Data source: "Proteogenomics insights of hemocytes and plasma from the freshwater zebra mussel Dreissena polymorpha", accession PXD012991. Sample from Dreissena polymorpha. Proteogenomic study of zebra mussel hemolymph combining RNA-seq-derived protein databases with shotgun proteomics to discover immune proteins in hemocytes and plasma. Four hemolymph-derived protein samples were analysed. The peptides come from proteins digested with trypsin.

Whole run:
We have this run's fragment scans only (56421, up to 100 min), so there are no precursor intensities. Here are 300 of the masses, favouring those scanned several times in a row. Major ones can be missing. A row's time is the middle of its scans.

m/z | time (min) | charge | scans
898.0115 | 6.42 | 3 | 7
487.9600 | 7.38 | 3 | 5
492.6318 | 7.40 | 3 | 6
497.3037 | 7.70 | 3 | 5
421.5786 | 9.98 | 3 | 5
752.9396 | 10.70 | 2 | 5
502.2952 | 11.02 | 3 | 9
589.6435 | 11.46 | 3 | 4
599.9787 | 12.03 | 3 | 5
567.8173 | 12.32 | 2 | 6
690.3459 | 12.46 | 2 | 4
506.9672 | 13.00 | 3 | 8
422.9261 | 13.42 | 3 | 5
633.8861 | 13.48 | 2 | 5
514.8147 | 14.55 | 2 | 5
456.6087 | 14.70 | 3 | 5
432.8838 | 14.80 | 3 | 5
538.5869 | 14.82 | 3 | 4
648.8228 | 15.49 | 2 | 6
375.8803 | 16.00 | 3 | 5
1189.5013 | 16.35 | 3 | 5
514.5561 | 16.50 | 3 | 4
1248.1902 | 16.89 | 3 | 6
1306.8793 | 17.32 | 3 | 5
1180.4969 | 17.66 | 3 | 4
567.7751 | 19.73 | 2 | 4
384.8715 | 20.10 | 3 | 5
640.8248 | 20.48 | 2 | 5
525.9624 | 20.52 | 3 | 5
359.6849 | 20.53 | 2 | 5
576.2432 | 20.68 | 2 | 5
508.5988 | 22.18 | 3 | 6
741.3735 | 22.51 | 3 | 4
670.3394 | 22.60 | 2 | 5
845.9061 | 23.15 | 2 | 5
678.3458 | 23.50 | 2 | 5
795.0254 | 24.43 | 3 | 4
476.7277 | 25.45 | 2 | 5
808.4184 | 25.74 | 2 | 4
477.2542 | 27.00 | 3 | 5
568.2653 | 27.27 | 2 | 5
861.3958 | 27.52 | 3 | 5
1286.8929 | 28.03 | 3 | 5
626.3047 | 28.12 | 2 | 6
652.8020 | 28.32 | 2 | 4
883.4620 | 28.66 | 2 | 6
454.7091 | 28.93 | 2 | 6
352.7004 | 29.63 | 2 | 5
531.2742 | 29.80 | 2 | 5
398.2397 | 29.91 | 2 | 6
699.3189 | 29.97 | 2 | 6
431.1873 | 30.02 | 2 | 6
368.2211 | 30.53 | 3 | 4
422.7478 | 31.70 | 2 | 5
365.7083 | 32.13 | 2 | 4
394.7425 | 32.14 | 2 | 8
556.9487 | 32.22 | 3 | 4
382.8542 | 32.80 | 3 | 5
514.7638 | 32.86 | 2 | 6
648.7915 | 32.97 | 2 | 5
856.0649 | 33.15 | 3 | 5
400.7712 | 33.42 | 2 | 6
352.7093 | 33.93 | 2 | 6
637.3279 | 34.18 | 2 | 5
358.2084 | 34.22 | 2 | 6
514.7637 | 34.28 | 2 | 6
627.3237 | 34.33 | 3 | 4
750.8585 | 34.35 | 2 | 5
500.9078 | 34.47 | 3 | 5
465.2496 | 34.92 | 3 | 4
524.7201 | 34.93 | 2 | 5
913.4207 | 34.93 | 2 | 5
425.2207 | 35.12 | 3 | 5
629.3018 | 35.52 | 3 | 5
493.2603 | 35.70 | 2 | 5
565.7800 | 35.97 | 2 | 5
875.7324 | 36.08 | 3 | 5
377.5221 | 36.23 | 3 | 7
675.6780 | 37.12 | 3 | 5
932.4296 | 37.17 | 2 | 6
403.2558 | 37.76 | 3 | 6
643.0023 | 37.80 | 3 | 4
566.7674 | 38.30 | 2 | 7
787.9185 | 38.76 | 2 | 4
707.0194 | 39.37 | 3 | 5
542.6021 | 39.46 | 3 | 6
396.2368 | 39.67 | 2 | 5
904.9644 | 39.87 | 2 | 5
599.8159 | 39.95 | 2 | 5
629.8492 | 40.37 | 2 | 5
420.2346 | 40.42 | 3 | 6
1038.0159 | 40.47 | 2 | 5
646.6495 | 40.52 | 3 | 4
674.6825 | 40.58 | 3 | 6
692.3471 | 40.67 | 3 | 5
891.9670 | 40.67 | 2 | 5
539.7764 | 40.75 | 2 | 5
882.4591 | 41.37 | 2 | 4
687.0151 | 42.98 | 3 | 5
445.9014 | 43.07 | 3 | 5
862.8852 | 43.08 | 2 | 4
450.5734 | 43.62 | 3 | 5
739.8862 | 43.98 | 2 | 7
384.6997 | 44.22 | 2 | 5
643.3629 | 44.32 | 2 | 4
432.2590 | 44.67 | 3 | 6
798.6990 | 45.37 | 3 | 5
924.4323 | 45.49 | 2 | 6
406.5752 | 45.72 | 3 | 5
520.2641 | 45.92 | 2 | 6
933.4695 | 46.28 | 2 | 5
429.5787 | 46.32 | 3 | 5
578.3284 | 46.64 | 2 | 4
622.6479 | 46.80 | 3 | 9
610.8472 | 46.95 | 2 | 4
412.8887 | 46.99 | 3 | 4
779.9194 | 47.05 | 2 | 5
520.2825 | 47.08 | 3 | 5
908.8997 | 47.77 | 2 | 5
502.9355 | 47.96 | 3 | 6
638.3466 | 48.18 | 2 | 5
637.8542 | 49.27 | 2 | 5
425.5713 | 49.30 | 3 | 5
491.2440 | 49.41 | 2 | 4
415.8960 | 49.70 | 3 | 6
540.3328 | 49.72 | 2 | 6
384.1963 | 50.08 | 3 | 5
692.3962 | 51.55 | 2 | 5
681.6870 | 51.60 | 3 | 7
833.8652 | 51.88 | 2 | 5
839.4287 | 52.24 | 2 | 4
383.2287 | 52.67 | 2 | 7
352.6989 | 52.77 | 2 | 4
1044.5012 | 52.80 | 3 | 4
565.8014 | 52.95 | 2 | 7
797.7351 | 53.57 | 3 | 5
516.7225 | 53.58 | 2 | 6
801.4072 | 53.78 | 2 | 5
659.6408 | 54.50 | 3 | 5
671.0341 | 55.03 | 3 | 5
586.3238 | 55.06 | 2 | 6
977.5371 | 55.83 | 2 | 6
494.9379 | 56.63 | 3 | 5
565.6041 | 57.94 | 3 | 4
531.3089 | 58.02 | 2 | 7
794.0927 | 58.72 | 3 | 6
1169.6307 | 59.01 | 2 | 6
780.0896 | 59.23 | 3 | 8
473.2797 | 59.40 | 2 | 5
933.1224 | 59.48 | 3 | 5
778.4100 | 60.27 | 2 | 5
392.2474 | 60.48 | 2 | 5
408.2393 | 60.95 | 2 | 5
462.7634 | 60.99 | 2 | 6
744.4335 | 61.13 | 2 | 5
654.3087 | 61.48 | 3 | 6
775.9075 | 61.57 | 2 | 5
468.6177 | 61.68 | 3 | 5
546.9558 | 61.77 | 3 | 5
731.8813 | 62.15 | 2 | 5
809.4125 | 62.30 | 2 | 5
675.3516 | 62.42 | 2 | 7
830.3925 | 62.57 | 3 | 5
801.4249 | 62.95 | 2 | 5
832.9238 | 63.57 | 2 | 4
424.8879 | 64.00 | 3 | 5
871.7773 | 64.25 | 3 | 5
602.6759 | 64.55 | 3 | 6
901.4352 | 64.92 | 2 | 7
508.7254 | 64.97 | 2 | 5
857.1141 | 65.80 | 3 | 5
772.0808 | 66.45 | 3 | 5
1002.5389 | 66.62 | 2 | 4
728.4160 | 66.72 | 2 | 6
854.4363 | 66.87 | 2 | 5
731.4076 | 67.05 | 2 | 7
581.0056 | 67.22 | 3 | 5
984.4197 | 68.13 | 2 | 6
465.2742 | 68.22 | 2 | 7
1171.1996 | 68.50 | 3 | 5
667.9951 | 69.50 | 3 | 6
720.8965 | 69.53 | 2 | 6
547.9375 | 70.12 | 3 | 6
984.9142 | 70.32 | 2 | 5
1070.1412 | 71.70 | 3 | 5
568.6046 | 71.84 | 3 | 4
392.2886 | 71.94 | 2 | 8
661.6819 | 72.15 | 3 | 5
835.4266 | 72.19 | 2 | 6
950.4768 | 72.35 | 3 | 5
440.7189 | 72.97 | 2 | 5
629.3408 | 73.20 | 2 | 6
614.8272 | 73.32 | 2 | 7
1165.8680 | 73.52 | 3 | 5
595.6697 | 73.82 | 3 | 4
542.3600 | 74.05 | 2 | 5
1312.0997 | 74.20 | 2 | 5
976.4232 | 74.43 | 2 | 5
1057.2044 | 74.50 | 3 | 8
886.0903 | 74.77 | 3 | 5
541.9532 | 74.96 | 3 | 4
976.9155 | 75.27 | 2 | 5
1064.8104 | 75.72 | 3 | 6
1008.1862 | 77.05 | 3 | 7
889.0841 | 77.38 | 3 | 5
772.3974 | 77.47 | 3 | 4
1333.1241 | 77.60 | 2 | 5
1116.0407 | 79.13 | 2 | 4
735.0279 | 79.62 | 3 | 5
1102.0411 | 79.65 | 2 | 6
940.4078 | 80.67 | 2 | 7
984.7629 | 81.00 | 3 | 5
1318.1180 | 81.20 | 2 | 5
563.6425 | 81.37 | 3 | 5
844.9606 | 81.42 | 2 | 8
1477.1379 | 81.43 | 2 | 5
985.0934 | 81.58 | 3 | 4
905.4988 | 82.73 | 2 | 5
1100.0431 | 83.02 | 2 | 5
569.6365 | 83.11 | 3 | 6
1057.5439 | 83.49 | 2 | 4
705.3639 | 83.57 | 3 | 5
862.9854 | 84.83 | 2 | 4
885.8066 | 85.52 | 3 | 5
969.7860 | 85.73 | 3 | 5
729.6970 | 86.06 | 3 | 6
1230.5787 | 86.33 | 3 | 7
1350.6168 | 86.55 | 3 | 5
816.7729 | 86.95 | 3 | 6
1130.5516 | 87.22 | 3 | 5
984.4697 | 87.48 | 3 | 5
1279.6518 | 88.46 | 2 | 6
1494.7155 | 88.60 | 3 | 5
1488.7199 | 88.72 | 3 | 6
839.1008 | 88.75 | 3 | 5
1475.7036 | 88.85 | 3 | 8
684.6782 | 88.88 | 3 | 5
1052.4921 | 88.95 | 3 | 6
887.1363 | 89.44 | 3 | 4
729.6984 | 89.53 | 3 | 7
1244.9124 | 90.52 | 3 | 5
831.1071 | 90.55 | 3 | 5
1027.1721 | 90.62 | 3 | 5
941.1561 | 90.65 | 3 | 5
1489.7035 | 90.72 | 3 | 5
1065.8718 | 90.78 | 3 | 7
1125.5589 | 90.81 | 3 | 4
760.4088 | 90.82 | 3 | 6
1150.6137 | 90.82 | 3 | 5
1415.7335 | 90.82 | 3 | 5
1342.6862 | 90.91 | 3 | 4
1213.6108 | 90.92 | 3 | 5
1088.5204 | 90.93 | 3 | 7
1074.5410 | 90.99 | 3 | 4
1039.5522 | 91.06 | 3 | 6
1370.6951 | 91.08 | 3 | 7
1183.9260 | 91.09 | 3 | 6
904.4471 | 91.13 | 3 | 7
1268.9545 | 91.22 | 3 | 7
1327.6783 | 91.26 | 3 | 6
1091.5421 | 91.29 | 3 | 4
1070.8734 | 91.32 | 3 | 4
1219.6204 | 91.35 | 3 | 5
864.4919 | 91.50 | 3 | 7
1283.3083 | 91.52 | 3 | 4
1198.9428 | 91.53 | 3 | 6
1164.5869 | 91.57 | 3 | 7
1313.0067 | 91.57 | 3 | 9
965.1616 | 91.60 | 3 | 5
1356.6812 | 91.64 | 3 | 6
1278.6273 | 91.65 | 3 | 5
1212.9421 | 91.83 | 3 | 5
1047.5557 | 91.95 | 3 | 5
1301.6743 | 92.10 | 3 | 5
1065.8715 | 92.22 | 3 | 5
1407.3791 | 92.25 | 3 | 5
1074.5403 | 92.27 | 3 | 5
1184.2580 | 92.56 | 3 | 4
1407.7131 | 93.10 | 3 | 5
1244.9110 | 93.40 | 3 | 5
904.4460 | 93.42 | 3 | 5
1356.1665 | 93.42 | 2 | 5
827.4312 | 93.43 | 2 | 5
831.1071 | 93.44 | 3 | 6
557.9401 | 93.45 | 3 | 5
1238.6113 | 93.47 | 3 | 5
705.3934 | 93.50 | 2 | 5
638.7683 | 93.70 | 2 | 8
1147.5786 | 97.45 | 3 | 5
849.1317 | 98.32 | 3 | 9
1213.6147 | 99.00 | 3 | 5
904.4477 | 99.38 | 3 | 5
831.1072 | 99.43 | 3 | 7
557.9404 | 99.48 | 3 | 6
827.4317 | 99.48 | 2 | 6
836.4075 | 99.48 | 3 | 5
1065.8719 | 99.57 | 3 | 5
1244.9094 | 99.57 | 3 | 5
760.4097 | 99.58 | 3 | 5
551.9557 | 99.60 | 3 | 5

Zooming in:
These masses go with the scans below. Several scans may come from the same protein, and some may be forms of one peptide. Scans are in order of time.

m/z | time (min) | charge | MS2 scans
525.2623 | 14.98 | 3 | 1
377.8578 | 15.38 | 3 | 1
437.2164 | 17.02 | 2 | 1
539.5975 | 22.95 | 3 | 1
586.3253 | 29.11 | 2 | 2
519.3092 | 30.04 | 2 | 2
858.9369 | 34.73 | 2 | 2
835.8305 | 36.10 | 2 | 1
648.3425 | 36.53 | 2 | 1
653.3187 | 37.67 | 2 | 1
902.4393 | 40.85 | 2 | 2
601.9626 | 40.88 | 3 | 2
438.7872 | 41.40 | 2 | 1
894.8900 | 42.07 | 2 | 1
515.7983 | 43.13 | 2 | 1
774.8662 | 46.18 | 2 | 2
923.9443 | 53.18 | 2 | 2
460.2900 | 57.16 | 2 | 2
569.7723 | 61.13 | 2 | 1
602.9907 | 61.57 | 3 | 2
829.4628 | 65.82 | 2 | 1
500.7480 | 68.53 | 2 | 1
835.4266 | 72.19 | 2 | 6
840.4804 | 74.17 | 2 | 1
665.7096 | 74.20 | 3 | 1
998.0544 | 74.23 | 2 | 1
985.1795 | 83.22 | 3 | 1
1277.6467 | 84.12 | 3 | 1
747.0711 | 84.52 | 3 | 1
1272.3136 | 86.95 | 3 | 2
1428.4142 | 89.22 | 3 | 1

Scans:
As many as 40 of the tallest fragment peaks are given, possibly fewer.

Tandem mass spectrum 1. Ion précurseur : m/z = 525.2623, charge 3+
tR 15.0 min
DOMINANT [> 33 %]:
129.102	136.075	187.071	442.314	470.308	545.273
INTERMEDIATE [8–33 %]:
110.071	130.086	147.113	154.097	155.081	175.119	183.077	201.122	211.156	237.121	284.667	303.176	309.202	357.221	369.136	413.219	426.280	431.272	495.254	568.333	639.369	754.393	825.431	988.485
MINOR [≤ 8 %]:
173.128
Peaks accounted for:
* 175.119 = y1 +R
* 303.176 = y2 +Q
* 431.272 = y3 +K
* 568.333 = y4 +H
* 284.667 = y4++
* 639.369 = y5 +A
* 754.393 = y6 +D
* 825.431 = y7 +A
* 413.219 = y7++
* 988.485 = y8 +Y
* 545.273 = y9++ +T
* 183.077 = b2-NH3
* 369.136 = b4-NH3
* 173.128 = int(VT-CO)
* 187.071 = int(GE)
* 201.122 = int(VT)
* 110.071 = H immonium
* 136.075 = Y immonium
Assignment: QAGEVTYADAHKQR [secure, 99%]
Protein: Serine/arginine-rich splicing factor 5 (DPMN_088791, A0A9D4KV70)

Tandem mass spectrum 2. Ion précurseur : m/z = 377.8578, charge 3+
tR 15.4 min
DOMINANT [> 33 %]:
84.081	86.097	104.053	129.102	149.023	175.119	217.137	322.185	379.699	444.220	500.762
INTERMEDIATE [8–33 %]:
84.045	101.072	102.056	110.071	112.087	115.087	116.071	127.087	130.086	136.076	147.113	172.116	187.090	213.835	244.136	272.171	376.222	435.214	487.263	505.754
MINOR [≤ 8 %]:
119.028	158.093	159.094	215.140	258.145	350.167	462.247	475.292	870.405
Peaks accounted for:
* 175.119 = y1 +R
* 487.263 = y4 +PSQ
* 244.136 = y4++
* 322.185 = y5++ +R
* 379.699 = y6++ +D
* 444.220 = y7++ +E
* 500.762 = y8++ +I
* 158.093 = y1-NH3
* 870.405 = y7-NH3
* 435.214 = y7-H2O++
* 217.137 = a2
* 84.045 = E-H2O immonium
* 86.097 = L/I immonium
* 101.072 = Q immonium
* 102.056 = E immonium
* 104.053 = M immonium
* 112.087 = R-NH3 immonium
Assignment: MIEDRPSQR [secure, 99%]
Protein: Serine/arginine-rich splicing factor 5 (DPMN_088791, A0A9D4KV70)

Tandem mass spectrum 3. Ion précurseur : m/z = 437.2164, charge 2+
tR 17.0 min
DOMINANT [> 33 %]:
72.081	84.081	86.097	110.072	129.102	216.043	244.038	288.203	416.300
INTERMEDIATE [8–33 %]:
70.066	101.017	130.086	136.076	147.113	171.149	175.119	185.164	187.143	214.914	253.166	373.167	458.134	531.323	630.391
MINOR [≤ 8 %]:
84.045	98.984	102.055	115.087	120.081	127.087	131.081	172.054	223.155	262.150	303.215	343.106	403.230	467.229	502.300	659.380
Peaks accounted for:
* 175.119 = y1 +R
* 303.215 = y2 +K
* 416.300 = y3 +L
* 531.323 = y4 +D
* 343.106 = b3 +[Gln->pyro-Glu]-QAC[Carbamidomethyl]
* 458.134 = b4 +D
* 84.045 = a1
* 84.081 = K-NH3 immonium
* 86.097 = L/I immonium
Assignment: [Gln->pyro-Glu]-QAC[Carbamidomethyl]DLKR [uncertain, 55%]
Protein: Uncharacterized protein (DPMN_138344, A0A9D4JJQ9), if the peptide is right

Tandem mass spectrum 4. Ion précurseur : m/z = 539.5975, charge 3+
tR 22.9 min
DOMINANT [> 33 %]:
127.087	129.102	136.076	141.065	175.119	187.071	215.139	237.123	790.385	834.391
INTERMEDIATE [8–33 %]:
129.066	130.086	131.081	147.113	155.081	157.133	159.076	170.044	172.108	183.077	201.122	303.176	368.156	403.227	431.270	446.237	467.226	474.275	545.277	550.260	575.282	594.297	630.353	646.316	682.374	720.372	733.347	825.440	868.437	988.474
Peaks accounted for:
* 175.119 = y1 +R
* 303.176 = y2 +Q
* 474.275 = y3 +K[Carbamyl]
* 682.374 = y5 +AH
* 868.437 = y7 +AD
* 183.077 = b2-NH3
* 368.156 = b4-H2O
* 467.226 = b5-H2O
* 172.108 = a2
* 136.076 = Y immonium
Assignment: QAGEVTYADAHK[Carbamyl]QR [uncertain, 40%]
Protein: Serine/arginine-rich splicing factor 5 (DPMN_088791, A0A9D4KV70), if the peptide is right

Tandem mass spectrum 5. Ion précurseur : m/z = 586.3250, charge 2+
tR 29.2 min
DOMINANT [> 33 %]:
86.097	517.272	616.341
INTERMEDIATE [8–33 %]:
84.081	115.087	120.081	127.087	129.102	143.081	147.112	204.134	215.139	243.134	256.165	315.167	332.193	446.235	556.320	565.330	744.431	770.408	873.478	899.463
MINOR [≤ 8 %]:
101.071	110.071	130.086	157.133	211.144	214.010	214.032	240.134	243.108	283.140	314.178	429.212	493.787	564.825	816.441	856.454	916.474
Peaks accounted for:
* 147.112 = y1 +K
* 204.134 = y2 +G
* 332.193 = y3 +Q
* 446.235 = y4 +N
* 517.272 = y5 +A
* 616.341 = y6 +V
* 143.081 = b2 +AA
* 256.165 = b3 +I
* 129.102 = y1-H2O
* 130.086 = y1-NH3
* 315.167 = y3-NH3
* 429.212 = y4-NH3
* 770.408 = y7-NH3
* 899.463 = y8-NH3
* 115.087 = a2
* 215.139 = int(IE-CO)
* 243.108 = int(NQ)
* 243.134 = int(IE)
* 84.081 = K-NH3 immonium
* 86.097 = L/I immonium
* 101.071 = Q immonium
Assignment: AAIEK[Carbamyl]VANQGK [favoured, 70%]; or [Carbamyl]-AAIEKVANQGK [outside chance, 15%]
Too few site-determining ions to place the modification firmly.
Protein: Phosphoglycerate mutase (DPMN_164016, A0A9D4ESX3)

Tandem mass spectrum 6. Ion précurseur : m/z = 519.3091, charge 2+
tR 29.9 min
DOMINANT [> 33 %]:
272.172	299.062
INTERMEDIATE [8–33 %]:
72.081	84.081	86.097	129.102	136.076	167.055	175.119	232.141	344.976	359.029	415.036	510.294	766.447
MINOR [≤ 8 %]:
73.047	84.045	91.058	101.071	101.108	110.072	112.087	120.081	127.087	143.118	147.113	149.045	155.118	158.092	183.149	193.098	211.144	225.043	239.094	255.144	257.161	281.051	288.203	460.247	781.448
Peaks accounted for:
* 175.119 = y1 +R
* 272.172 = y2 +P
* 257.161 = b3 +KGA
* 766.447 = b8
* 158.092 = y1-NH3
* 255.144 = y2-NH3
* 101.108 = a1
* 510.294 = int(PLLAD)
* 84.081 = K-NH3 immonium
* 86.097 = L/I immonium
* 112.087 = R-NH3 immonium
Assignment: KGAPLLADPR [probable, 90%]
Protein: RRM domain-containing protein (DPMN_095701, A0A9D4L8E1)

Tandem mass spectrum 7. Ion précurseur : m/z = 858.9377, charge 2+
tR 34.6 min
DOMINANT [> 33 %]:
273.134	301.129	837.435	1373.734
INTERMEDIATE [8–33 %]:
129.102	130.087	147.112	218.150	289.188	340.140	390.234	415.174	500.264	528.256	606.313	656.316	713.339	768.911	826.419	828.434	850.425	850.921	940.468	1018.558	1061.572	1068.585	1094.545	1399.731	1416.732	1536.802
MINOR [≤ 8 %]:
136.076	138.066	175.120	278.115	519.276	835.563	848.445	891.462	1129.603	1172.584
Peaks accounted for:
* 147.112 = y1 +K
* 218.150 = y2 +A
* 289.188 = y3 +A
* 390.234 = y4 +T
* 519.276 = y5 +E
* 606.313 = y6 +S
* 891.462 = y8 +NK[Carbamyl]
* 1061.572 = y10 +GL
* 1416.732 = y14
* 301.129 = b2 +HY
* 415.174 = b4 +GG
* 528.256 = b5 +L
* 656.316 = b6 +Q
* 713.339 = b7 +G
* 826.419 = b8 +L
* 940.468 = b9 +N
* 129.102 = y1-H2O
* 130.087 = y1-NH3
* 1172.584 = y11-NH3
* 1399.731 = y14-NH3
* 340.140 = b3-H2O
* 1094.545 = b10-NH3
* 273.134 = a2
* 500.264 = a5
* 850.425 = precursor-NH3++
* 278.115 = int(YGG)
* 136.076 = Y immonium
* 850.921 = precursor-NH3++ isotope
Assignment: HYGGLQGLNK[Carbamyl]SETAAK [probable, 90%]
Protein: Phosphoglycerate mutase (DPMN_164016, A0A9D4ESX3)

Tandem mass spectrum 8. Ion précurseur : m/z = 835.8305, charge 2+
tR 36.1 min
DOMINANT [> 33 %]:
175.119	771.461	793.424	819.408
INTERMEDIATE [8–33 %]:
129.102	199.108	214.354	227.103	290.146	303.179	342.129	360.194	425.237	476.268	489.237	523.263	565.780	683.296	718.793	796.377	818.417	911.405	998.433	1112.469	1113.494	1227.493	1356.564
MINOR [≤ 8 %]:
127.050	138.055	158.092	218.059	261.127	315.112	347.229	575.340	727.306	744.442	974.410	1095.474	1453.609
Peaks accounted for:
* 175.119 = y1 +R
* 303.179 = y2 +Q
* 523.263 = y4 +GY
* 683.296 = y5 +C[Carbamidomethyl]
* 796.377 = y6 +L
* 911.405 = y7 +D
* 998.433 = y8 +S
* 1112.469 = y9 +N
* 1227.493 = y10 +D
* 1356.564 = y11 +E
* 1453.609 = y12 +P
* 727.306 = y12++
* 218.059 = b2 +C[Carbamidomethyl]G
* 315.112 = b3 +P
* 158.092 = y1-NH3
* 718.793 = y12-NH3++
* 342.129 = int(PED)
Assignment: C[Carbamidomethyl]GPEDNSDLC[Carbamidomethyl]GYQR [secure, 99%]
Protein: Chloride channel protein (DPMN_109769, A0A9D4QMH6)

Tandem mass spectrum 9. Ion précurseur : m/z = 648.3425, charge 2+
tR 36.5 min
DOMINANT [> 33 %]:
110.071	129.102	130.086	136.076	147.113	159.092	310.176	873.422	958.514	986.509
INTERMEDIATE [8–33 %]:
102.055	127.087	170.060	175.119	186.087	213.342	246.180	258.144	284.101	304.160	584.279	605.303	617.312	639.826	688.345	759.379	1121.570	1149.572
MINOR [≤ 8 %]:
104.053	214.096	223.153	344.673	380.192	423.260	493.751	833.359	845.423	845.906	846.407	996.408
Peaks accounted for:
* 147.113 = y1 +K
* 310.176 = y2 +Y
* 423.260 = y3 +L
* 617.312 = b5
* 688.345 = b6 +A
* 344.673 = b6++
* 759.379 = b7 +A
* 380.192 = b7++
* 873.422 = b8 +N
* 986.509 = b9 +L
* 493.751 = b9++
* 1149.572 = b10 +Y
* 129.102 = y1-H2O
* 130.086 = y1-NH3
* 1121.570 = y10-H2O
* 958.514 = a9
* 639.826 = precursor-NH3++
* 186.087 = int(AN)
* 102.055 = E immonium
* 104.053 = M immonium
* 136.076 = Y immonium
Assignment: RMETVAANLYK [secure, 99%]
Protein: Uncharacterized protein (DPMN_043276, A0A9D4HXS9)

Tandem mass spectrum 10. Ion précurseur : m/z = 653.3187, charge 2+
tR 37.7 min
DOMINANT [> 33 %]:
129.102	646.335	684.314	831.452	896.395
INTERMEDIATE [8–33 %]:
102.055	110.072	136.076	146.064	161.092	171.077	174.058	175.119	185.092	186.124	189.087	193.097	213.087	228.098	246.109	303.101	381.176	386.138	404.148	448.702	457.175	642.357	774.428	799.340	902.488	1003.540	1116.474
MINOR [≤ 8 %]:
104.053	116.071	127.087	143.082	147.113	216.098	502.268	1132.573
Peaks accounted for:
* 175.119 = y1 +R
* 646.335 = y5
* 774.428 = y6 +K
* 831.452 = y7 +G
* 902.488 = y8 +A
* 1003.540 = y9 +T
* 502.268 = y9++
* 1132.573 = y10 +E
* 174.058 = b1 +[Acetyl]-M
* 303.101 = b2 +E
* 404.148 = b3 +T
* 386.138 = b3-H2O
* 457.175 = b4-H2O
* 146.064 = a1
* 186.124 = int(GK)
* 102.055 = E immonium
* 104.053 = M immonium
Assignment: [Acetyl]-METAGKPITC[Carbamidomethyl]R [secure, 99%]
Protein: S-(hydroxymethyl)glutathione dehydrogenase (DPMN_032745, A0A9D4M778)

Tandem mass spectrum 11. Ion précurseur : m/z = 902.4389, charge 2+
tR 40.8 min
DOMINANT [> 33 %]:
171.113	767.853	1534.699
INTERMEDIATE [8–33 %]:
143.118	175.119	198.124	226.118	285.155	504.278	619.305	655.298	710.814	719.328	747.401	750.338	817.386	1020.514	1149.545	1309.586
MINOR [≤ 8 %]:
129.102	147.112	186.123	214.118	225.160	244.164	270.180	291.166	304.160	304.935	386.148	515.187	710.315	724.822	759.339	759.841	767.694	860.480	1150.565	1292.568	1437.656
Peaks accounted for:
* 175.119 = y1 +R
* 304.160 = y2 +E
* 504.278 = y4 +TV
* 619.305 = y5 +D
* 747.401 = y6 +K
* 860.480 = y7 +L
* 1020.514 = y8 +C[Carbamidomethyl]
* 1309.586 = y10 +C[Carbamidomethyl]E
* 655.298 = y10++
* 1437.656 = y11 +Q
* 719.328 = y11++
* 1534.699 = y12 +P
* 767.853 = y12++
* 817.386 = y13++ +V
* 171.113 = b2 +AV
* 270.180 = b3 +V
* 1292.568 = y10-NH3
* 710.315 = y11-H2O++
* 710.814 = y11-NH3++
* 759.339 = y12-NH3++
* 143.118 = a2
* 198.124 = int(PQ-CO)
* 226.118 = int(PQ)
* 386.148 = int(PQC[Carbamidomethyl])
Assignment: AVVPQC[Carbamidomethyl]EC[Carbamidomethyl]LKDTVER [secure, 99%]
Protein: Phosphoglycerate mutase (DPMN_164016, A0A9D4ESX3)

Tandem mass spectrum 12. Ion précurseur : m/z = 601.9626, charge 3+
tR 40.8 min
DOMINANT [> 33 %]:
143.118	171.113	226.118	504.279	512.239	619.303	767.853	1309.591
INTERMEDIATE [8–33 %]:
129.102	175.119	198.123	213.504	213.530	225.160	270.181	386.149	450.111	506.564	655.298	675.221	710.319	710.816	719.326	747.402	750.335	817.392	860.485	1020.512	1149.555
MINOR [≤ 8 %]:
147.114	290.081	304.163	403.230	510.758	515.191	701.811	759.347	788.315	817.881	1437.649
Same neutral mass as scan 11, in a different charge state and at about the same time. The peaks in common include scan 11's y7, y8, y10, y10++, y11, y11++, y12++ and y13++.
Peaks accounted for:
* 175.119 = y1 +R
* 304.163 = y2 +E
* 403.230 = y3 +V
* 504.279 = y4 +T
* 619.303 = y5 +D
* 747.402 = y6 +K
* 860.485 = y7 +L
* 1020.512 = y8 +C[Carbamidomethyl]
* 510.758 = y8++
* 1149.555 = y9 +E
* 1309.591 = y10 +C[Carbamidomethyl]
* 655.298 = y10++
* 1437.649 = y11 +Q
* 719.326 = y11++
* 767.853 = y12++ +P
* 512.239 = y12+++
* 817.392 = y13++ +V
* 171.113 = b2 +AV
* 270.181 = b3 +V
* 710.319 = y11-H2O++
* 710.816 = y11-NH3++
* 759.347 = y12-NH3++
* 143.118 = a2
* 198.123 = int(PQ-CO)
* 226.118 = int(PQ)
* 290.081 = int(C[Carbamidomethyl]E)
* 386.149 = int(PQC[Carbamidomethyl])
* 450.111 = int(C[Carbamidomethyl]EC[Carbamidomethyl])
* 515.191 = int(PQC[Carbamidomethyl]E)
* 675.221 = int(PQC[Carbamidomethyl]EC[Carbamidomethyl])
Assignment: AVVPQC[Carbamidomethyl]EC[Carbamidomethyl]LKDTVER [secure, 99%]
Protein: Phosphoglycerate mutase (DPMN_164016, A0A9D4ESX3)

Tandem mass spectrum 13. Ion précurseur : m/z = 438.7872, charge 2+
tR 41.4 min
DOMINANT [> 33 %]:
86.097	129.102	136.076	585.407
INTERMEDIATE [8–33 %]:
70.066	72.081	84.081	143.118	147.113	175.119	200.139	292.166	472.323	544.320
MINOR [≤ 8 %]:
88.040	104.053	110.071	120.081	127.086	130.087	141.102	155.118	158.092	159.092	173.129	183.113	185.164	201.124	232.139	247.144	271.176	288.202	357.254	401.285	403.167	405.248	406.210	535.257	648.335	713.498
Peaks accounted for:
* 175.119 = y1 +R
* 288.202 = y2 +I
* 401.285 = y3 +L
* 472.323 = y4 +A
* 585.407 = y5 +I
* 713.498 = y6 +K
* 357.254 = y6++
* 292.166 = b2 +YK
* 405.248 = b3 +I
* 158.092 = y1-NH3
* 271.176 = y2-NH3
* 84.081 = K-NH3 immonium
* 86.097 = L/I immonium
* 136.076 = Y immonium
Assignment: YKIALIR [probable, 95%]
Protein: Phosphoglycerate mutase (DPMN_164016, A0A9D4ESX3)

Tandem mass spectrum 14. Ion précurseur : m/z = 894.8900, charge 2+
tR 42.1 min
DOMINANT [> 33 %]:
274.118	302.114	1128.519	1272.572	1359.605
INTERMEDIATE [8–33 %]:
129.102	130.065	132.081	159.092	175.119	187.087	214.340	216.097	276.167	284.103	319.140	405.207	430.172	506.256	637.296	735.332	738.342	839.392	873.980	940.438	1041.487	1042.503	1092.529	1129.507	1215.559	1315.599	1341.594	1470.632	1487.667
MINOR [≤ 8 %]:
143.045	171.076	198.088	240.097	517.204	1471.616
Peaks accounted for:
* 175.119 = y1 +R
* 276.167 = y2 +T
* 405.207 = y3 +E
* 506.256 = y4 +T
* 637.296 = y5 +M
* 738.342 = y6 +T
* 839.392 = y7 +T
* 940.438 = y8 +T
* 1041.487 = y9 +T
* 1128.519 = y10 +S
* 1215.559 = y11 +S
* 1272.572 = y12 +G
* 1359.605 = y13 +S
* 1487.667 = y14 +Q
* 302.114 = b2 +DW
* 430.172 = b3 +Q
* 517.204 = b4 +S
* 1341.594 = y13-H2O
* 1470.632 = y14-NH3
* 735.332 = y14-H2O++
* 284.103 = b2-H2O
* 274.118 = a2
* 198.088 = int(QS-H2O)
* 216.097 = int(QS)
* 159.092 = W immonium
Assignment: DWQSGSSTTTTMTETR [secure, 99%]
Protein: MARVEL domain-containing protein (DPMN_070540, A0A9D3Z5A5)

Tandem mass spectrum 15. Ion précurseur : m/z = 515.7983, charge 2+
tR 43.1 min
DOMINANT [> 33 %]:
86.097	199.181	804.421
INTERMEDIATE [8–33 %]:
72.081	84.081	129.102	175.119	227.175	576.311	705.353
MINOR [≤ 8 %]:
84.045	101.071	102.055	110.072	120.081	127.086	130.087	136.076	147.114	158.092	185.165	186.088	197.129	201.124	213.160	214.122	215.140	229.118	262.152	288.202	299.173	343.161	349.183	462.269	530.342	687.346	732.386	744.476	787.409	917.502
Peaks accounted for:
* 175.119 = y1 +R
* 262.152 = y2 +S
* 349.183 = y3 +S
* 462.269 = y4 +L
* 576.311 = y5 +N
* 705.353 = y6 +E
* 804.421 = y7 +V
* 917.502 = y8 +I
* 227.175 = b2 +II
* 158.092 = y1-NH3
* 687.346 = y6-H2O
* 199.181 = a2
* 185.165 = int(IV-CO)
* 201.124 = int(LS)
* 213.160 = int(IV)
* 229.118 = int(VE)
* 343.161 = int(VEN)
* 72.081 = V immonium
* 84.045 = E-H2O immonium
* 86.097 = L/I immonium
* 102.055 = E immonium
Assignment: IIVENLSSR [secure, 99%]
Protein: Serine/arginine-rich splicing factor 5 (DPMN_088791, A0A9D4KV70)

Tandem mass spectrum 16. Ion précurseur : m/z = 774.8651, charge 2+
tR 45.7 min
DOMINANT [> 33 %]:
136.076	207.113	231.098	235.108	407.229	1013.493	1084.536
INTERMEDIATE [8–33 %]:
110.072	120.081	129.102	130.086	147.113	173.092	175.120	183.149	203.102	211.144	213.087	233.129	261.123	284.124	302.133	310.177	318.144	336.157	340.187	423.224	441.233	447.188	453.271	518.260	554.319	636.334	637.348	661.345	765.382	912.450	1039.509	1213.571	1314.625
Peaks accounted for:
* 147.113 = y1 +K
* 310.177 = y2 +Y
* 407.229 = y3 +P
* 636.334 = y5 +TQ
* 765.382 = y6 +E
* 912.450 = y7 +F
* 1013.493 = y8 +T
* 1084.536 = y9 +A
* 1213.571 = y10 +E
* 1314.625 = y11 +T
* 235.108 = b2 +YA
* 336.157 = b3 +T
* 129.102 = y1-H2O
* 130.086 = y1-NH3
* 518.260 = y4-NH3
* 318.144 = b3-H2O
* 447.188 = b4-H2O
* 207.113 = a2
* 173.092 = int(AT)
* 203.102 = int(TE-CO)
* 213.087 = int(TE-H2O)
* 231.098 = int(TE)
* 233.129 = int(PY-CO)
* 261.123 = int(PY)
* 284.124 = int(ATE-H2O)
* 302.133 = int(ATE)
* 120.081 = F immonium
* 136.076 = Y immonium
Assignment: YATEATFETQPYK [secure, 99%]
Protein: Uncharacterized protein (DPMN_043276, A0A9D4HXS9)

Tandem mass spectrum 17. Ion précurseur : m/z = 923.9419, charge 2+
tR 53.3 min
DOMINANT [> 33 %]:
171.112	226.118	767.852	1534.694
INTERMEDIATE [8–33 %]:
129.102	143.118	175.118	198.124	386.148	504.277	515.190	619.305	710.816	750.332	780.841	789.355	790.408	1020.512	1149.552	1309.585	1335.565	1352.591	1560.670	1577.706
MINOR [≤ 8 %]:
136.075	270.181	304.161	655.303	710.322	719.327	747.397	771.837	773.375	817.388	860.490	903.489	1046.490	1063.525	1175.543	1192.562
Peaks accounted for: no assignments
Assignment: unknown

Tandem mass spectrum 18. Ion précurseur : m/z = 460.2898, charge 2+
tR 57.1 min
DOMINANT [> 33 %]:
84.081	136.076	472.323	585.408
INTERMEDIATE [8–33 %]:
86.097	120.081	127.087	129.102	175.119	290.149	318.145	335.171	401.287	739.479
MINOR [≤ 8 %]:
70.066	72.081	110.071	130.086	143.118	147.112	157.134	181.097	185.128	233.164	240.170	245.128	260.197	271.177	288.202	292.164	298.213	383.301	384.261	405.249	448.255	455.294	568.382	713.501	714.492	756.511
Relative to scan 13, the neutral mass is about 43.01 Da heavier. The peaks in common include scan 13's y1, y2, y3, y4 and y5. Moved by the same mass: scan 13's b2 to 335.171, b3 to 448.255, y6 to 756.511.
Peaks accounted for:
* 175.119 = y1 +R
* 288.202 = y2 +I
* 401.287 = y3 +L
* 472.323 = y4 +A
* 585.408 = y5 +I
* 756.511 = y6 +K[Carbamyl]
* 335.171 = b2 +YK[Carbamyl]
* 448.255 = b3 +I
* 271.177 = y2-NH3
* 384.261 = y3-NH3
* 455.294 = y4-NH3
* 568.382 = y5-NH3
* 739.479 = y6-NH3
* 318.145 = b2-NH3
* 157.134 = int(IA-CO)
* 185.128 = int(IA)
* 298.213 = int(IAL)
* 86.097 = L/I immonium
* 136.076 = Y immonium
Assignment: YK[Carbamyl]IALIR [probable, 85%]
Protein: Phosphoglycerate mutase (DPMN_164016, A0A9D4ESX3)

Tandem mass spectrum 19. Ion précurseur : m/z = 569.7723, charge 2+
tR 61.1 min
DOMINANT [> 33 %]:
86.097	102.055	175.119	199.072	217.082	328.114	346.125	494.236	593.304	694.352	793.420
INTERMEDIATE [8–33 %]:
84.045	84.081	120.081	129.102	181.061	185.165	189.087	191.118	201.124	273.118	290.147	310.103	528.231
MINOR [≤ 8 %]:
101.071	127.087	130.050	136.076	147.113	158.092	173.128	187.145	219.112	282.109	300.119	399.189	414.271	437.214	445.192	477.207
Peaks accounted for:
* 175.119 = y1 +R
* 290.147 = y2 +D
* 437.214 = y3 +F
* 494.236 = y4 +G
* 593.304 = y5 +V
* 694.352 = y6 +T
* 793.420 = y7 +V
* 130.050 = b1 +[Acetyl]-S
* 217.082 = b2 +S
* 346.125 = b3 +E
* 445.192 = b4 +V
* 158.092 = y1-NH3
* 273.118 = y2-NH3
* 477.207 = y4-NH3
* 199.072 = b2-H2O
* 328.114 = b3-H2O
* 528.231 = b5-H2O
* 102.055 = a1
* 189.087 = a2
* 173.128 = int(VT-CO)
* 201.124 = int(VT)
* 84.045 = E-H2O immonium
* 120.081 = F immonium
Assignment: [Acetyl]-SSEVTVGFDR [secure, 99%]
Protein: MARVEL domain-containing protein (DPMN_070540, A0A9D3Z5A5)

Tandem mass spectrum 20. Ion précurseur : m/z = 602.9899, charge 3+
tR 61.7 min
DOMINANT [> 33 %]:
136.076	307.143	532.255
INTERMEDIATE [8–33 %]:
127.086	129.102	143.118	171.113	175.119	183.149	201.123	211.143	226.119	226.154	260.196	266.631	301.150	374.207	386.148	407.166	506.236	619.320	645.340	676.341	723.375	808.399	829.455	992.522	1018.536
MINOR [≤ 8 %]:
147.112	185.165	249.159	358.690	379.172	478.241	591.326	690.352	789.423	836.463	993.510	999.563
Peaks accounted for:
* 147.112 = y1 +K
* 307.143 = y2 +C[Carbamidomethyl]
* 532.255 = y4 +PQ
* 266.631 = y4++
* 645.340 = y5 +I
* 808.399 = y6 +Y
* 1018.536 = y8 +PL
* 171.113 = b2 +VA
* 676.341 = b7
* 789.423 = b8 +I
* 999.563 = b10 +PL
* 129.102 = y1-H2O
* 143.118 = a2
* 183.149 = int(IP-CO)
* 211.143 = int(IP)
* 226.119 = int(PQ)
* 374.207 = int(PLY)
* 386.148 = int(PQC[Carbamidomethyl])
* 407.166 = int(PGDH)
* 506.236 = int(PGDHV)
* 619.320 = int(PGDHVI)
* 136.076 = Y immonium
Assignment: VAPGDHVIPLYIPQC[Carbamidomethyl]K [secure, 99%]
Protein: S-(hydroxymethyl)glutathione dehydrogenase (DPMN_032745, A0A9D4M778)

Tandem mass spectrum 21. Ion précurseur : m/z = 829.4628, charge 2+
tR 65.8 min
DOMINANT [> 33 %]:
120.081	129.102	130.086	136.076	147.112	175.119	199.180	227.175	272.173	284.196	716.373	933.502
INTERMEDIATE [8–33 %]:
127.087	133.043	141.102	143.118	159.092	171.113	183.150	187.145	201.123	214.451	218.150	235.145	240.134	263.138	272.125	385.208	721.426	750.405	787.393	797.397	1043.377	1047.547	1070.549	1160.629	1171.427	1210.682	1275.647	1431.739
Peaks accounted for:
* 147.112 = y1 +K
* 218.150 = y2 +A
* 721.426 = y6
* 933.502 = y8 +PD
* 1047.547 = y9 +N
* 1160.629 = y10 +L
* 1275.647 = y11 +D
* 1431.739 = y13 +GV
* 716.373 = y13++
* 227.175 = b2 +II
* 284.196 = b3 +G
* 129.102 = y1-H2O
* 130.086 = y1-NH3
* 201.123 = y2-NH3
* 199.180 = a2
* 143.118 = int(IG-CO)
* 171.113 = int(IG)
* 272.125 = int(GVD)
* 385.208 = int(IGVD)
* 120.081 = F immonium
Assignment: IIGVDLNPDKFEVAK [secure, 99%]
Protein: S-(hydroxymethyl)glutathione dehydrogenase (DPMN_032745, A0A9D4M778)

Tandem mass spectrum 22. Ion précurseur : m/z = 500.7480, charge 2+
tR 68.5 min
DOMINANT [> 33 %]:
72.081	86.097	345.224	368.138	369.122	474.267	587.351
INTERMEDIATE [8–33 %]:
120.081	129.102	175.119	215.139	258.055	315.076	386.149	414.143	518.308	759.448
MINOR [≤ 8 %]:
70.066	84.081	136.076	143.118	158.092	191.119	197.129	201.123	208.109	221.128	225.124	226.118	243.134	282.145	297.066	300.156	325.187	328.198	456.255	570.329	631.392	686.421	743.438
Peaks accounted for: no assignments
Assignment: no confident match

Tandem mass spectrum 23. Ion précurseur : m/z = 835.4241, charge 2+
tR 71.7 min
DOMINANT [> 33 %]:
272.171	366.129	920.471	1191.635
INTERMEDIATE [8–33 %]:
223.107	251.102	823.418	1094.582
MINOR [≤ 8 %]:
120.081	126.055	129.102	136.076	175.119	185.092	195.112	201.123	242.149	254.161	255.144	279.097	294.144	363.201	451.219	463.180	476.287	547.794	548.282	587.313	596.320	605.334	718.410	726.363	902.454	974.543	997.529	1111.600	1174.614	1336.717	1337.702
Peaks accounted for:
* 175.119 = y1 +R
* 272.171 = y2 +P
* 587.313 = y5 +LSD
* 997.529 = y9
* 1094.582 = y10 +P
* 547.794 = y10++
* 1191.635 = y11 +P
* 596.320 = y11++
* 251.102 = b2 +SY
* 366.129 = b3 +D
* 254.161 = y2-H2O
* 255.144 = y2-NH3
* 1174.614 = y11-NH3
* 223.107 = a2
* 195.112 = int(PP)
* 201.123 = int(LS)
* 279.097 = int(YD)
* 363.201 = int(PPPA)
* 476.287 = int(PPPAL)
* 136.076 = Y immonium
Assignment: SYDIPPPALELSDPR [secure, 99%]
Protein: Phosphoglycerate mutase (DPMN_164016, A0A9D4ESX3)

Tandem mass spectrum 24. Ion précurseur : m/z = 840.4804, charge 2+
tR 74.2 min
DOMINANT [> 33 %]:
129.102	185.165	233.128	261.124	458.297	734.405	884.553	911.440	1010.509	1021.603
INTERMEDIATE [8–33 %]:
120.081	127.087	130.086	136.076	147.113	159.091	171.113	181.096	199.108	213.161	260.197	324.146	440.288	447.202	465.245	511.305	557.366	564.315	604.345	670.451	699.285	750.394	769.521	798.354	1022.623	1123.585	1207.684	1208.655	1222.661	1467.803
Peaks accounted for:
* 147.113 = y1 +K
* 260.197 = y2 +I
* 458.297 = y4 +PT
* 557.366 = y5 +V
* 670.451 = y6 +I
* 769.521 = y7 +V
* 884.553 = y8 +D
* 1021.603 = y9 +H
* 511.305 = y9++
* 1207.684 = y10 +W
* 604.345 = y10++
* 1467.803 = y12 +PY
* 734.405 = y12++
* 213.161 = b2 +VL
* 911.440 = b7
* 1010.509 = b8 +V
* 1123.585 = b9 +I
* 1222.661 = b10 +V
* 129.102 = y1-H2O
* 130.086 = y1-NH3
* 440.288 = y4-H2O
* 185.165 = a2
* 171.113 = int(PT-CO)
* 181.096 = int(PT-H2O)
* 199.108 = int(PT)
* 233.128 = int(PY-CO)
* 261.124 = int(PY)
* 324.146 = int(WH)
* 447.202 = int(PYW)
* 465.245 = int(HDVI)
* 699.285 = int(PYWHD)
* 798.354 = int(PYWHDV)
* 136.076 = Y immonium
* 159.091 = W immonium
Assignment: VLPYWHDVIVPTIK [secure, 99%]
Protein: Phosphoglycerate mutase (DPMN_164016, A0A9D4ESX3)

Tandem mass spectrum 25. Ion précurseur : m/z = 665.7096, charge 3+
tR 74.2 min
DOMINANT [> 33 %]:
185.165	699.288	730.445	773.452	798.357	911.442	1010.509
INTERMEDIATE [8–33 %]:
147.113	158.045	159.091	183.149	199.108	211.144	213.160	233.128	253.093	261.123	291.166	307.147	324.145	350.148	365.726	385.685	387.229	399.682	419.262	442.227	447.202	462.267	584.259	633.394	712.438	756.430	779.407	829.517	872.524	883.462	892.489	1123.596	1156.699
Compared with scan 24, this peptide measures about 315.16 Da heavier. Shared peaks include scan 24's b2, b7, b8, b9 and y1. Shifted by that mass: scan 24's y4 to 773.452 (y7 here), y5 to 872.524 (y8 here).
Peaks accounted for:
* 147.113 = y1 +K
* 291.166 = y3 +SG
* 462.267 = y4 +K[Carbamyl]
* 773.452 = y7 +PTI
* 387.229 = y7++
* 872.524 = y8 +V
* 213.160 = b2 +VL
* 911.442 = b7
* 1010.509 = b8 +V
* 1123.596 = b9 +I
* 756.430 = y7-NH3
* 883.462 = y15-NH3++
* 185.165 = a2
* 183.149 = int(LP-CO)
* 199.108 = int(PT)
* 211.144 = int(LP)
* 233.128 = int(PY-CO)
* 253.093 = int(HD)
* 261.123 = int(PY)
* 324.145 = int(WH)
* 350.148 = int(YW)
* 447.202 = int(PYW)
* 584.259 = int(PYWH)
* 699.288 = int(PYWHD)
* 798.357 = int(PYWHDV)
* 159.091 = W immonium
Assignment: VLPYWHDVIVPTIK[Carbamyl]SGK [favoured, 70%]
Protein: Phosphoglycerate mutase (DPMN_164016, A0A9D4ESX3), if the peptide is right

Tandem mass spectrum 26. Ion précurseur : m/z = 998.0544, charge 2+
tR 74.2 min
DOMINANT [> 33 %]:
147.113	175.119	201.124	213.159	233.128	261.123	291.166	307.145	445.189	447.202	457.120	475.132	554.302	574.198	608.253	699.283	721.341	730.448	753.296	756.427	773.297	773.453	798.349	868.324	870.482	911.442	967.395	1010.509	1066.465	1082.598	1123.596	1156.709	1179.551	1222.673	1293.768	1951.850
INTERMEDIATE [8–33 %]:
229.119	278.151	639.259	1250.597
Peaks accounted for:
* 147.113 = y1 +K
* 291.166 = y3 +SG
* 773.453 = y7
* 213.159 = b2 +VL
* 911.442 = b7
* 1010.509 = b8 +V
* 1123.596 = b9 +I
* 1222.673 = b10 +V
* 756.427 = y7-NH3
* 447.202 = int(PYW)
Assignment: VLPYWHDVIVPTIK[Carbamyl]SGK [uncertain, 40%]
Protein: Phosphoglycerate mutase (DPMN_164016, A0A9D4ESX3), if the peptide is right

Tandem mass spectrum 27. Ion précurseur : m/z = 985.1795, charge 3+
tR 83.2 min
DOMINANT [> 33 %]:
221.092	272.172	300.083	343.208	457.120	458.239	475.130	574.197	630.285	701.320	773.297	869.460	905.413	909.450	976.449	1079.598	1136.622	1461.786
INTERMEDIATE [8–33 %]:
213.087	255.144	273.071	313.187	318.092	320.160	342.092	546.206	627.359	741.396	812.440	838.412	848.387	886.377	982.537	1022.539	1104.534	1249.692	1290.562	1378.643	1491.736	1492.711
Peaks accounted for:
* 272.172 = y2 +PR
* 627.359 = y6
* 741.396 = y7 +N
* 812.440 = y8 +A
* 869.460 = y9 +G
* 982.537 = y10 +I
* 1079.598 = y11 +P
* 1136.622 = y12 +G
* 1249.692 = y13 +L
* 1461.786 = y15 +PD
* 1022.539 = y20++
* 221.092 = b2 +GY
* 320.160 = b3 +V
* 1378.643 = b12
* 1491.736 = b13 +L
* 255.144 = y2-NH3
* 213.087 = int(PD)
Assignment: GYVVEVFDGHFQLPDLGPIGANGLANPR via the M+1 peak [secure, 98%]
Protein: Homogentisate 1,2-dioxygenase (DPMN_052066, A0A9D4CKA8)

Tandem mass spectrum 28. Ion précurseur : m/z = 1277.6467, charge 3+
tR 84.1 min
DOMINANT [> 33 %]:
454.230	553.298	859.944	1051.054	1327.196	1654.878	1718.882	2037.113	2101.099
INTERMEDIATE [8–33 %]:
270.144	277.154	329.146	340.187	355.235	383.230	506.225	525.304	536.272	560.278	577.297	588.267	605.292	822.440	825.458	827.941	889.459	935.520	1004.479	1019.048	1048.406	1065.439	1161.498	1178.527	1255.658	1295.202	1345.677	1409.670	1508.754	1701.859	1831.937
Peaks accounted for:
* 889.459 = y7
* 1004.479 = y8 +D
* 1409.670 = y11 +YEL
* 1508.754 = y12 +V
* 1718.882 = y14 +PL
* 859.944 = y14++
* 1831.937 = y15 +I
* 2101.099 = y18 +PTA
* 1051.054 = y18++
* 1327.196 = y23++
* 277.154 = b2 +YL
* 506.225 = b4 +DN
* 605.292 = b5 +V
* 1065.439 = b9
* 1178.527 = b10 +I
* 825.458 = y7-CH4SO
* 1345.677 = y11-CH4SO
* 1654.878 = y14-CH4SO
* 1701.859 = y14-NH3
* 827.941 = y14-CH4SO++
* 2037.113 = y18-CH4SO
* 1019.048 = y18-CH4SO++
* 1295.202 = y23-CH4SO++
* 588.267 = b5-NH3
* 1048.406 = b9-NH3
* 1161.498 = b10-NH3
* 577.297 = a5
* 270.144 = int(PTA)
* 329.146 = int(DNV)
* 340.187 = int(EIP)
* 383.230 = int(PTAI)
* 454.230 = int(PELN)
* 553.298 = int(PELNV)
Assignment: YLDNVSDEEIPELNVPTAIPLVYELDENM[Oxidation]RPVK [probable, 90%]
Protein: Phosphoglycerate mutase (DPMN_164016, A0A9D4ESX3)

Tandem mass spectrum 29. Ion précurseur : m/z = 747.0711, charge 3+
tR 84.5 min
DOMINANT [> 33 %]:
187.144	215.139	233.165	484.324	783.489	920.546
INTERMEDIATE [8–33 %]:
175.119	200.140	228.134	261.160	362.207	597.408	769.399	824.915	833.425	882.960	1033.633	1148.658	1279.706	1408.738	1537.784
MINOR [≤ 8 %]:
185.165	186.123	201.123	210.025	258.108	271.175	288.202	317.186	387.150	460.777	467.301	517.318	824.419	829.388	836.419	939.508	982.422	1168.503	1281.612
Peaks accounted for:
* 175.119 = y1 +R
* 288.202 = y2 +I
* 484.324 = y4 +PV
* 597.408 = y5 +I
* 783.489 = y6 +W
* 920.546 = y7 +H
* 460.777 = y7++
* 1033.633 = y8 +L
* 517.318 = y8++
* 1148.658 = y9 +D
* 1279.706 = y10 +M
* 1408.738 = y11 +E
* 1537.784 = y12 +E
* 769.399 = y12++
* 833.425 = y13++ +Q
* 882.960 = y14++ +V
* 939.508 = y15++ +I
* 215.139 = b2 +TL
* 362.207 = b3 +F
* 271.175 = y2-NH3
* 467.301 = y4-NH3
* 824.419 = y13-H2O++
* 824.915 = y13-NH3++
* 187.144 = a2
* 200.140 = int(VQ-CO)
* 228.134 = int(VQ)
* 233.165 = int(LF-CO)
* 258.108 = int(QE)
* 261.160 = int(LF)
* 387.150 = int(QEE)
Assignment: TLFIVQEEMDLHWIPVIR [secure, 99%]
Protein: Phosphoglycerate mutase (DPMN_164016, A0A9D4ESX3)

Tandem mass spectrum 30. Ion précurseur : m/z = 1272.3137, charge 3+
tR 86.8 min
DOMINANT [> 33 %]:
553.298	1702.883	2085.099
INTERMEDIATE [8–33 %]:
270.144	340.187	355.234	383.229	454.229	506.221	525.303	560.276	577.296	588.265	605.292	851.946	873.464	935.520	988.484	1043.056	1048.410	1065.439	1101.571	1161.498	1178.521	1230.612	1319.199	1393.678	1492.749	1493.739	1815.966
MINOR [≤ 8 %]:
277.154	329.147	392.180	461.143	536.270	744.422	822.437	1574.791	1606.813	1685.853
Relative to scan 28, this peptide measures about 16.00 Da lighter. Recurring here: scan 28's b2, b4, b5, b9 and b10. Shifted by that mass: that scan's y7 to 873.464, y8 to 988.484, y11 to 1393.678, y12 to 1492.749, y14 to 1702.883.
Peaks accounted for:
* 744.422 = y6
* 873.464 = y7 +E
* 988.484 = y8 +D
* 1101.571 = y9 +L
* 1230.612 = y10 +E
* 1393.678 = y11 +Y
* 1492.749 = y12 +V
* 1702.883 = y14 +PL
* 851.946 = y14++
* 1815.966 = y15 +I
* 2085.099 = y18 +PTA
* 1043.056 = y18++
* 1319.199 = y23++
* 277.154 = b2 +YL
* 392.180 = b3 +D
* 506.221 = b4 +N
* 605.292 = b5 +V
* 1065.439 = b9
* 1178.521 = b10 +I
* 1685.853 = y14-NH3
* 588.265 = b5-NH3
* 1048.410 = b9-NH3
* 1161.498 = b10-NH3
* 577.296 = a5
* 270.144 = int(PTA)
* 329.147 = int(DNV)
* 340.187 = int(EIP)
* 383.229 = int(PTAI)
* 454.229 = int(PELN)
* 553.298 = int(PELNV)
Assignment: YLDNVSDEEIPELNVPTAIPLVYELDENMRPVK [secure, 99%]
Protein: Phosphoglycerate mutase (DPMN_164016, A0A9D4ESX3)

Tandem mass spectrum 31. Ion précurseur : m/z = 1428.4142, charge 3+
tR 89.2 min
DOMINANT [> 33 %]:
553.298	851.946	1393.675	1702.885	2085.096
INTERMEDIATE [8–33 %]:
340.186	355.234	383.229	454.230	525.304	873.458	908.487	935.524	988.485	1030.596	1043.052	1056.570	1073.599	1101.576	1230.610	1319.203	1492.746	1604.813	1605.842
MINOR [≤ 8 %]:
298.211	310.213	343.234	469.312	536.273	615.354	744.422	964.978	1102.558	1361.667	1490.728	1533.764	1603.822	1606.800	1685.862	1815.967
Peaks accounted for:
* 343.234 = y3 +PVK
* 744.422 = y6 +NMR
* 873.458 = y7 +E
* 988.485 = y8 +D
* 1101.576 = y9 +L
* 1230.610 = y10 +E
* 1393.675 = y11 +Y
* 1492.746 = y12 +V
* 1605.842 = y13 +L
* 1702.885 = y14 +P
* 851.946 = y14++
* 1815.967 = y15 +I
* 908.487 = y15++
* 2085.096 = y18 +PTA
* 1043.052 = y18++
* 1319.203 = y23++
* 298.211 = b3 +ALI
* 469.312 = b4 +K[Carbamyl]
* 1073.599 = b9
* 1533.764 = b13
* 1685.862 = y14-NH3
* 615.354 = b5-NH3
* 1056.570 = b9-NH3
* 310.213 = int(PLV)
* 340.186 = int(EIP)
* 383.229 = int(PTAI)
* 454.230 = int(PELN)
* 553.298 = int(PELNV)
Assignment: ALIK[Carbamyl]YLDNVSDEEIPELNVPTAIPLVYELDENMRPVK [uncertain, 40%]
Protein: Phosphoglycerate mutase (DPMN_164016, A0A9D4ESX3), if the peptide is right

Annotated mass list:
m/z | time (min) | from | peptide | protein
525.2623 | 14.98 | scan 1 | QAGEVTYADAHKQR | Serine/arginine-rich splicing factor 5 (A0A9D4KV70)
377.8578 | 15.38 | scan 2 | MIEDRPSQR | Serine/arginine-rich splicing factor 5 (A0A9D4KV70)
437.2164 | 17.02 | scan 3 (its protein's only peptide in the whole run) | [Gln->pyro-Glu]-QAC[Carbamidomethyl]DLKR (uncertain) | Uncharacterized protein (A0A9D4JJQ9), if the peptide is right (rests on one peptide)
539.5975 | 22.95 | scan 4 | QAGEVTYADAHK[Carbamyl]QR (only a guess) | Serine/arginine-rich splicing factor 5 (A0A9D4KV70), if the peptide is right
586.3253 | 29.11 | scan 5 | AAIEK[Carbamyl]VANQGK (site uncertain) | Phosphoglycerate mutase (A0A9D4ESX3)
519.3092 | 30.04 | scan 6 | KGAPLLADPR | RRM domain-containing protein (A0A9D4L8E1)
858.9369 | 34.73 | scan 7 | HYGGLQGLNK[Carbamyl]SETAAK | Phosphoglycerate mutase (A0A9D4ESX3)
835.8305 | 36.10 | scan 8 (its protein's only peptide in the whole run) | C[Carbamidomethyl]GPEDNSDLC[Carbamidomethyl]GYQR | Chloride channel protein (A0A9D4QMH6) (rests on one peptide)
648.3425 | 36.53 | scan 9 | RMETVAANLYK | Uncharacterized protein (A0A9D4HXS9)
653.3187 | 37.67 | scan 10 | [Acetyl]-METAGKPITC[Carbamidomethyl]R | S-(hydroxymethyl)glutathione dehydrogenase (A0A9D4M778)
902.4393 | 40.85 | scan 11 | AVVPQC[Carbamidomethyl]EC[Carbamidomethyl]LKDTVER | Phosphoglycerate mutase (A0A9D4ESX3)
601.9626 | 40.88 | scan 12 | AVVPQC[Carbamidomethyl]EC[Carbamidomethyl]LKDTVER | Phosphoglycerate mutase (A0A9D4ESX3)
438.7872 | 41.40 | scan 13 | YKIALIR | Phosphoglycerate mutase (A0A9D4ESX3)
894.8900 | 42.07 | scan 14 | DWQSGSSTTTTMTETR | MARVEL domain-containing protein (A0A9D3Z5A5)
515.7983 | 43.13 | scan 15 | IIVENLSSR | Serine/arginine-rich splicing factor 5 (A0A9D4KV70)
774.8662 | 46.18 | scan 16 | YATEATFETQPYK | Uncharacterized protein (A0A9D4HXS9)
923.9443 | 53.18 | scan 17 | unlabelled | -
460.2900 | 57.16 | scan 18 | YK[Carbamyl]IALIR | Phosphoglycerate mutase (A0A9D4ESX3)
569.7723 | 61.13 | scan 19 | [Acetyl]-SSEVTVGFDR | MARVEL domain-containing protein (A0A9D3Z5A5)
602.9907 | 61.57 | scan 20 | VAPGDHVIPLYIPQC[Carbamidomethyl]K | S-(hydroxymethyl)glutathione dehydrogenase (A0A9D4M778)
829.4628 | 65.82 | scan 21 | IIGVDLNPDKFEVAK | S-(hydroxymethyl)glutathione dehydrogenase (A0A9D4M778)
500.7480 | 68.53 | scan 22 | unlabelled | -
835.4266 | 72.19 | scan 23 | SYDIPPPALELSDPR | Phosphoglycerate mutase (A0A9D4ESX3)
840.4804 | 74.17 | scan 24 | VLPYWHDVIVPTIK | Phosphoglycerate mutase (A0A9D4ESX3)
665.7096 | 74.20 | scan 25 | VLPYWHDVIVPTIK[Carbamyl]SGK (uncertain) | Phosphoglycerate mutase (A0A9D4ESX3), if the peptide is right
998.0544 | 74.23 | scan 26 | VLPYWHDVIVPTIK[Carbamyl]SGK (only a guess) | Phosphoglycerate mutase (A0A9D4ESX3), if the peptide is right
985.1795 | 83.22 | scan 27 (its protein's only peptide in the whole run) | GYVVEVFDGHFQLPDLGPIGANGLANPR via the M+1 peak | Homogentisate 1,2-dioxygenase (A0A9D4CKA8) (rests on one peptide)
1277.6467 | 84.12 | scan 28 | YLDNVSDEEIPELNVPTAIPLVYELDENM[Oxidation]RPVK | Phosphoglycerate mutase (A0A9D4ESX3)
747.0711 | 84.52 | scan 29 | TLFIVQEEMDLHWIPVIR | Phosphoglycerate mutase (A0A9D4ESX3)
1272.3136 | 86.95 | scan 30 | YLDNVSDEEIPELNVPTAIPLVYELDENMRPVK | Phosphoglycerate mutase (A0A9D4ESX3)
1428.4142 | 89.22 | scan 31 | ALIK[Carbamyl]YLDNVSDEEIPELNVPTAIPLVYELDENMRPVK (only a guess) | Phosphoglycerate mutase (A0A9D4ESX3), if the peptide is right

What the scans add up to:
- Scans 1, 2 and 15: 3 peptides of Serine/arginine-rich splicing factor 5 (DPMN_088791, A0A9D4KV70). These scans cover residues 148-156, 168-181 and 214-222 of its 313 residues. Scan 4 may belong here too.
- Scans 5, 7, 11, 12, 13, 18, 23, 24, 28, 29 and 30: 8 peptides of Phosphoglycerate mutase (DPMN_164016, A0A9D4ESX3). These scans cover residues 5-11, 67-84, 92-107, 119-133, 147-175, 195-227 and 239-249 of its 251 residues. Scans 25, 26 and 31 may belong here too.
- Scans 9 and 16: 2 peptides of Uncharacterized protein (DPMN_043276, A0A9D4HXS9). These scans cover residues 27-39 and 70-80 of its 102 residues.
- Scans 10, 20 and 21: 3 peptides of S-(hydroxymethyl)glutathione dehydrogenase (DPMN_032745, A0A9D4M778). These scans cover residues 1-11, 85-100 and 221-235 of its 377 residues.
- Scans 14 and 19: 2 peptides of MARVEL domain-containing protein (DPMN_070540, A0A9D3Z5A5). These scans cover residues 2-11 and 135-150 of its 165 residues.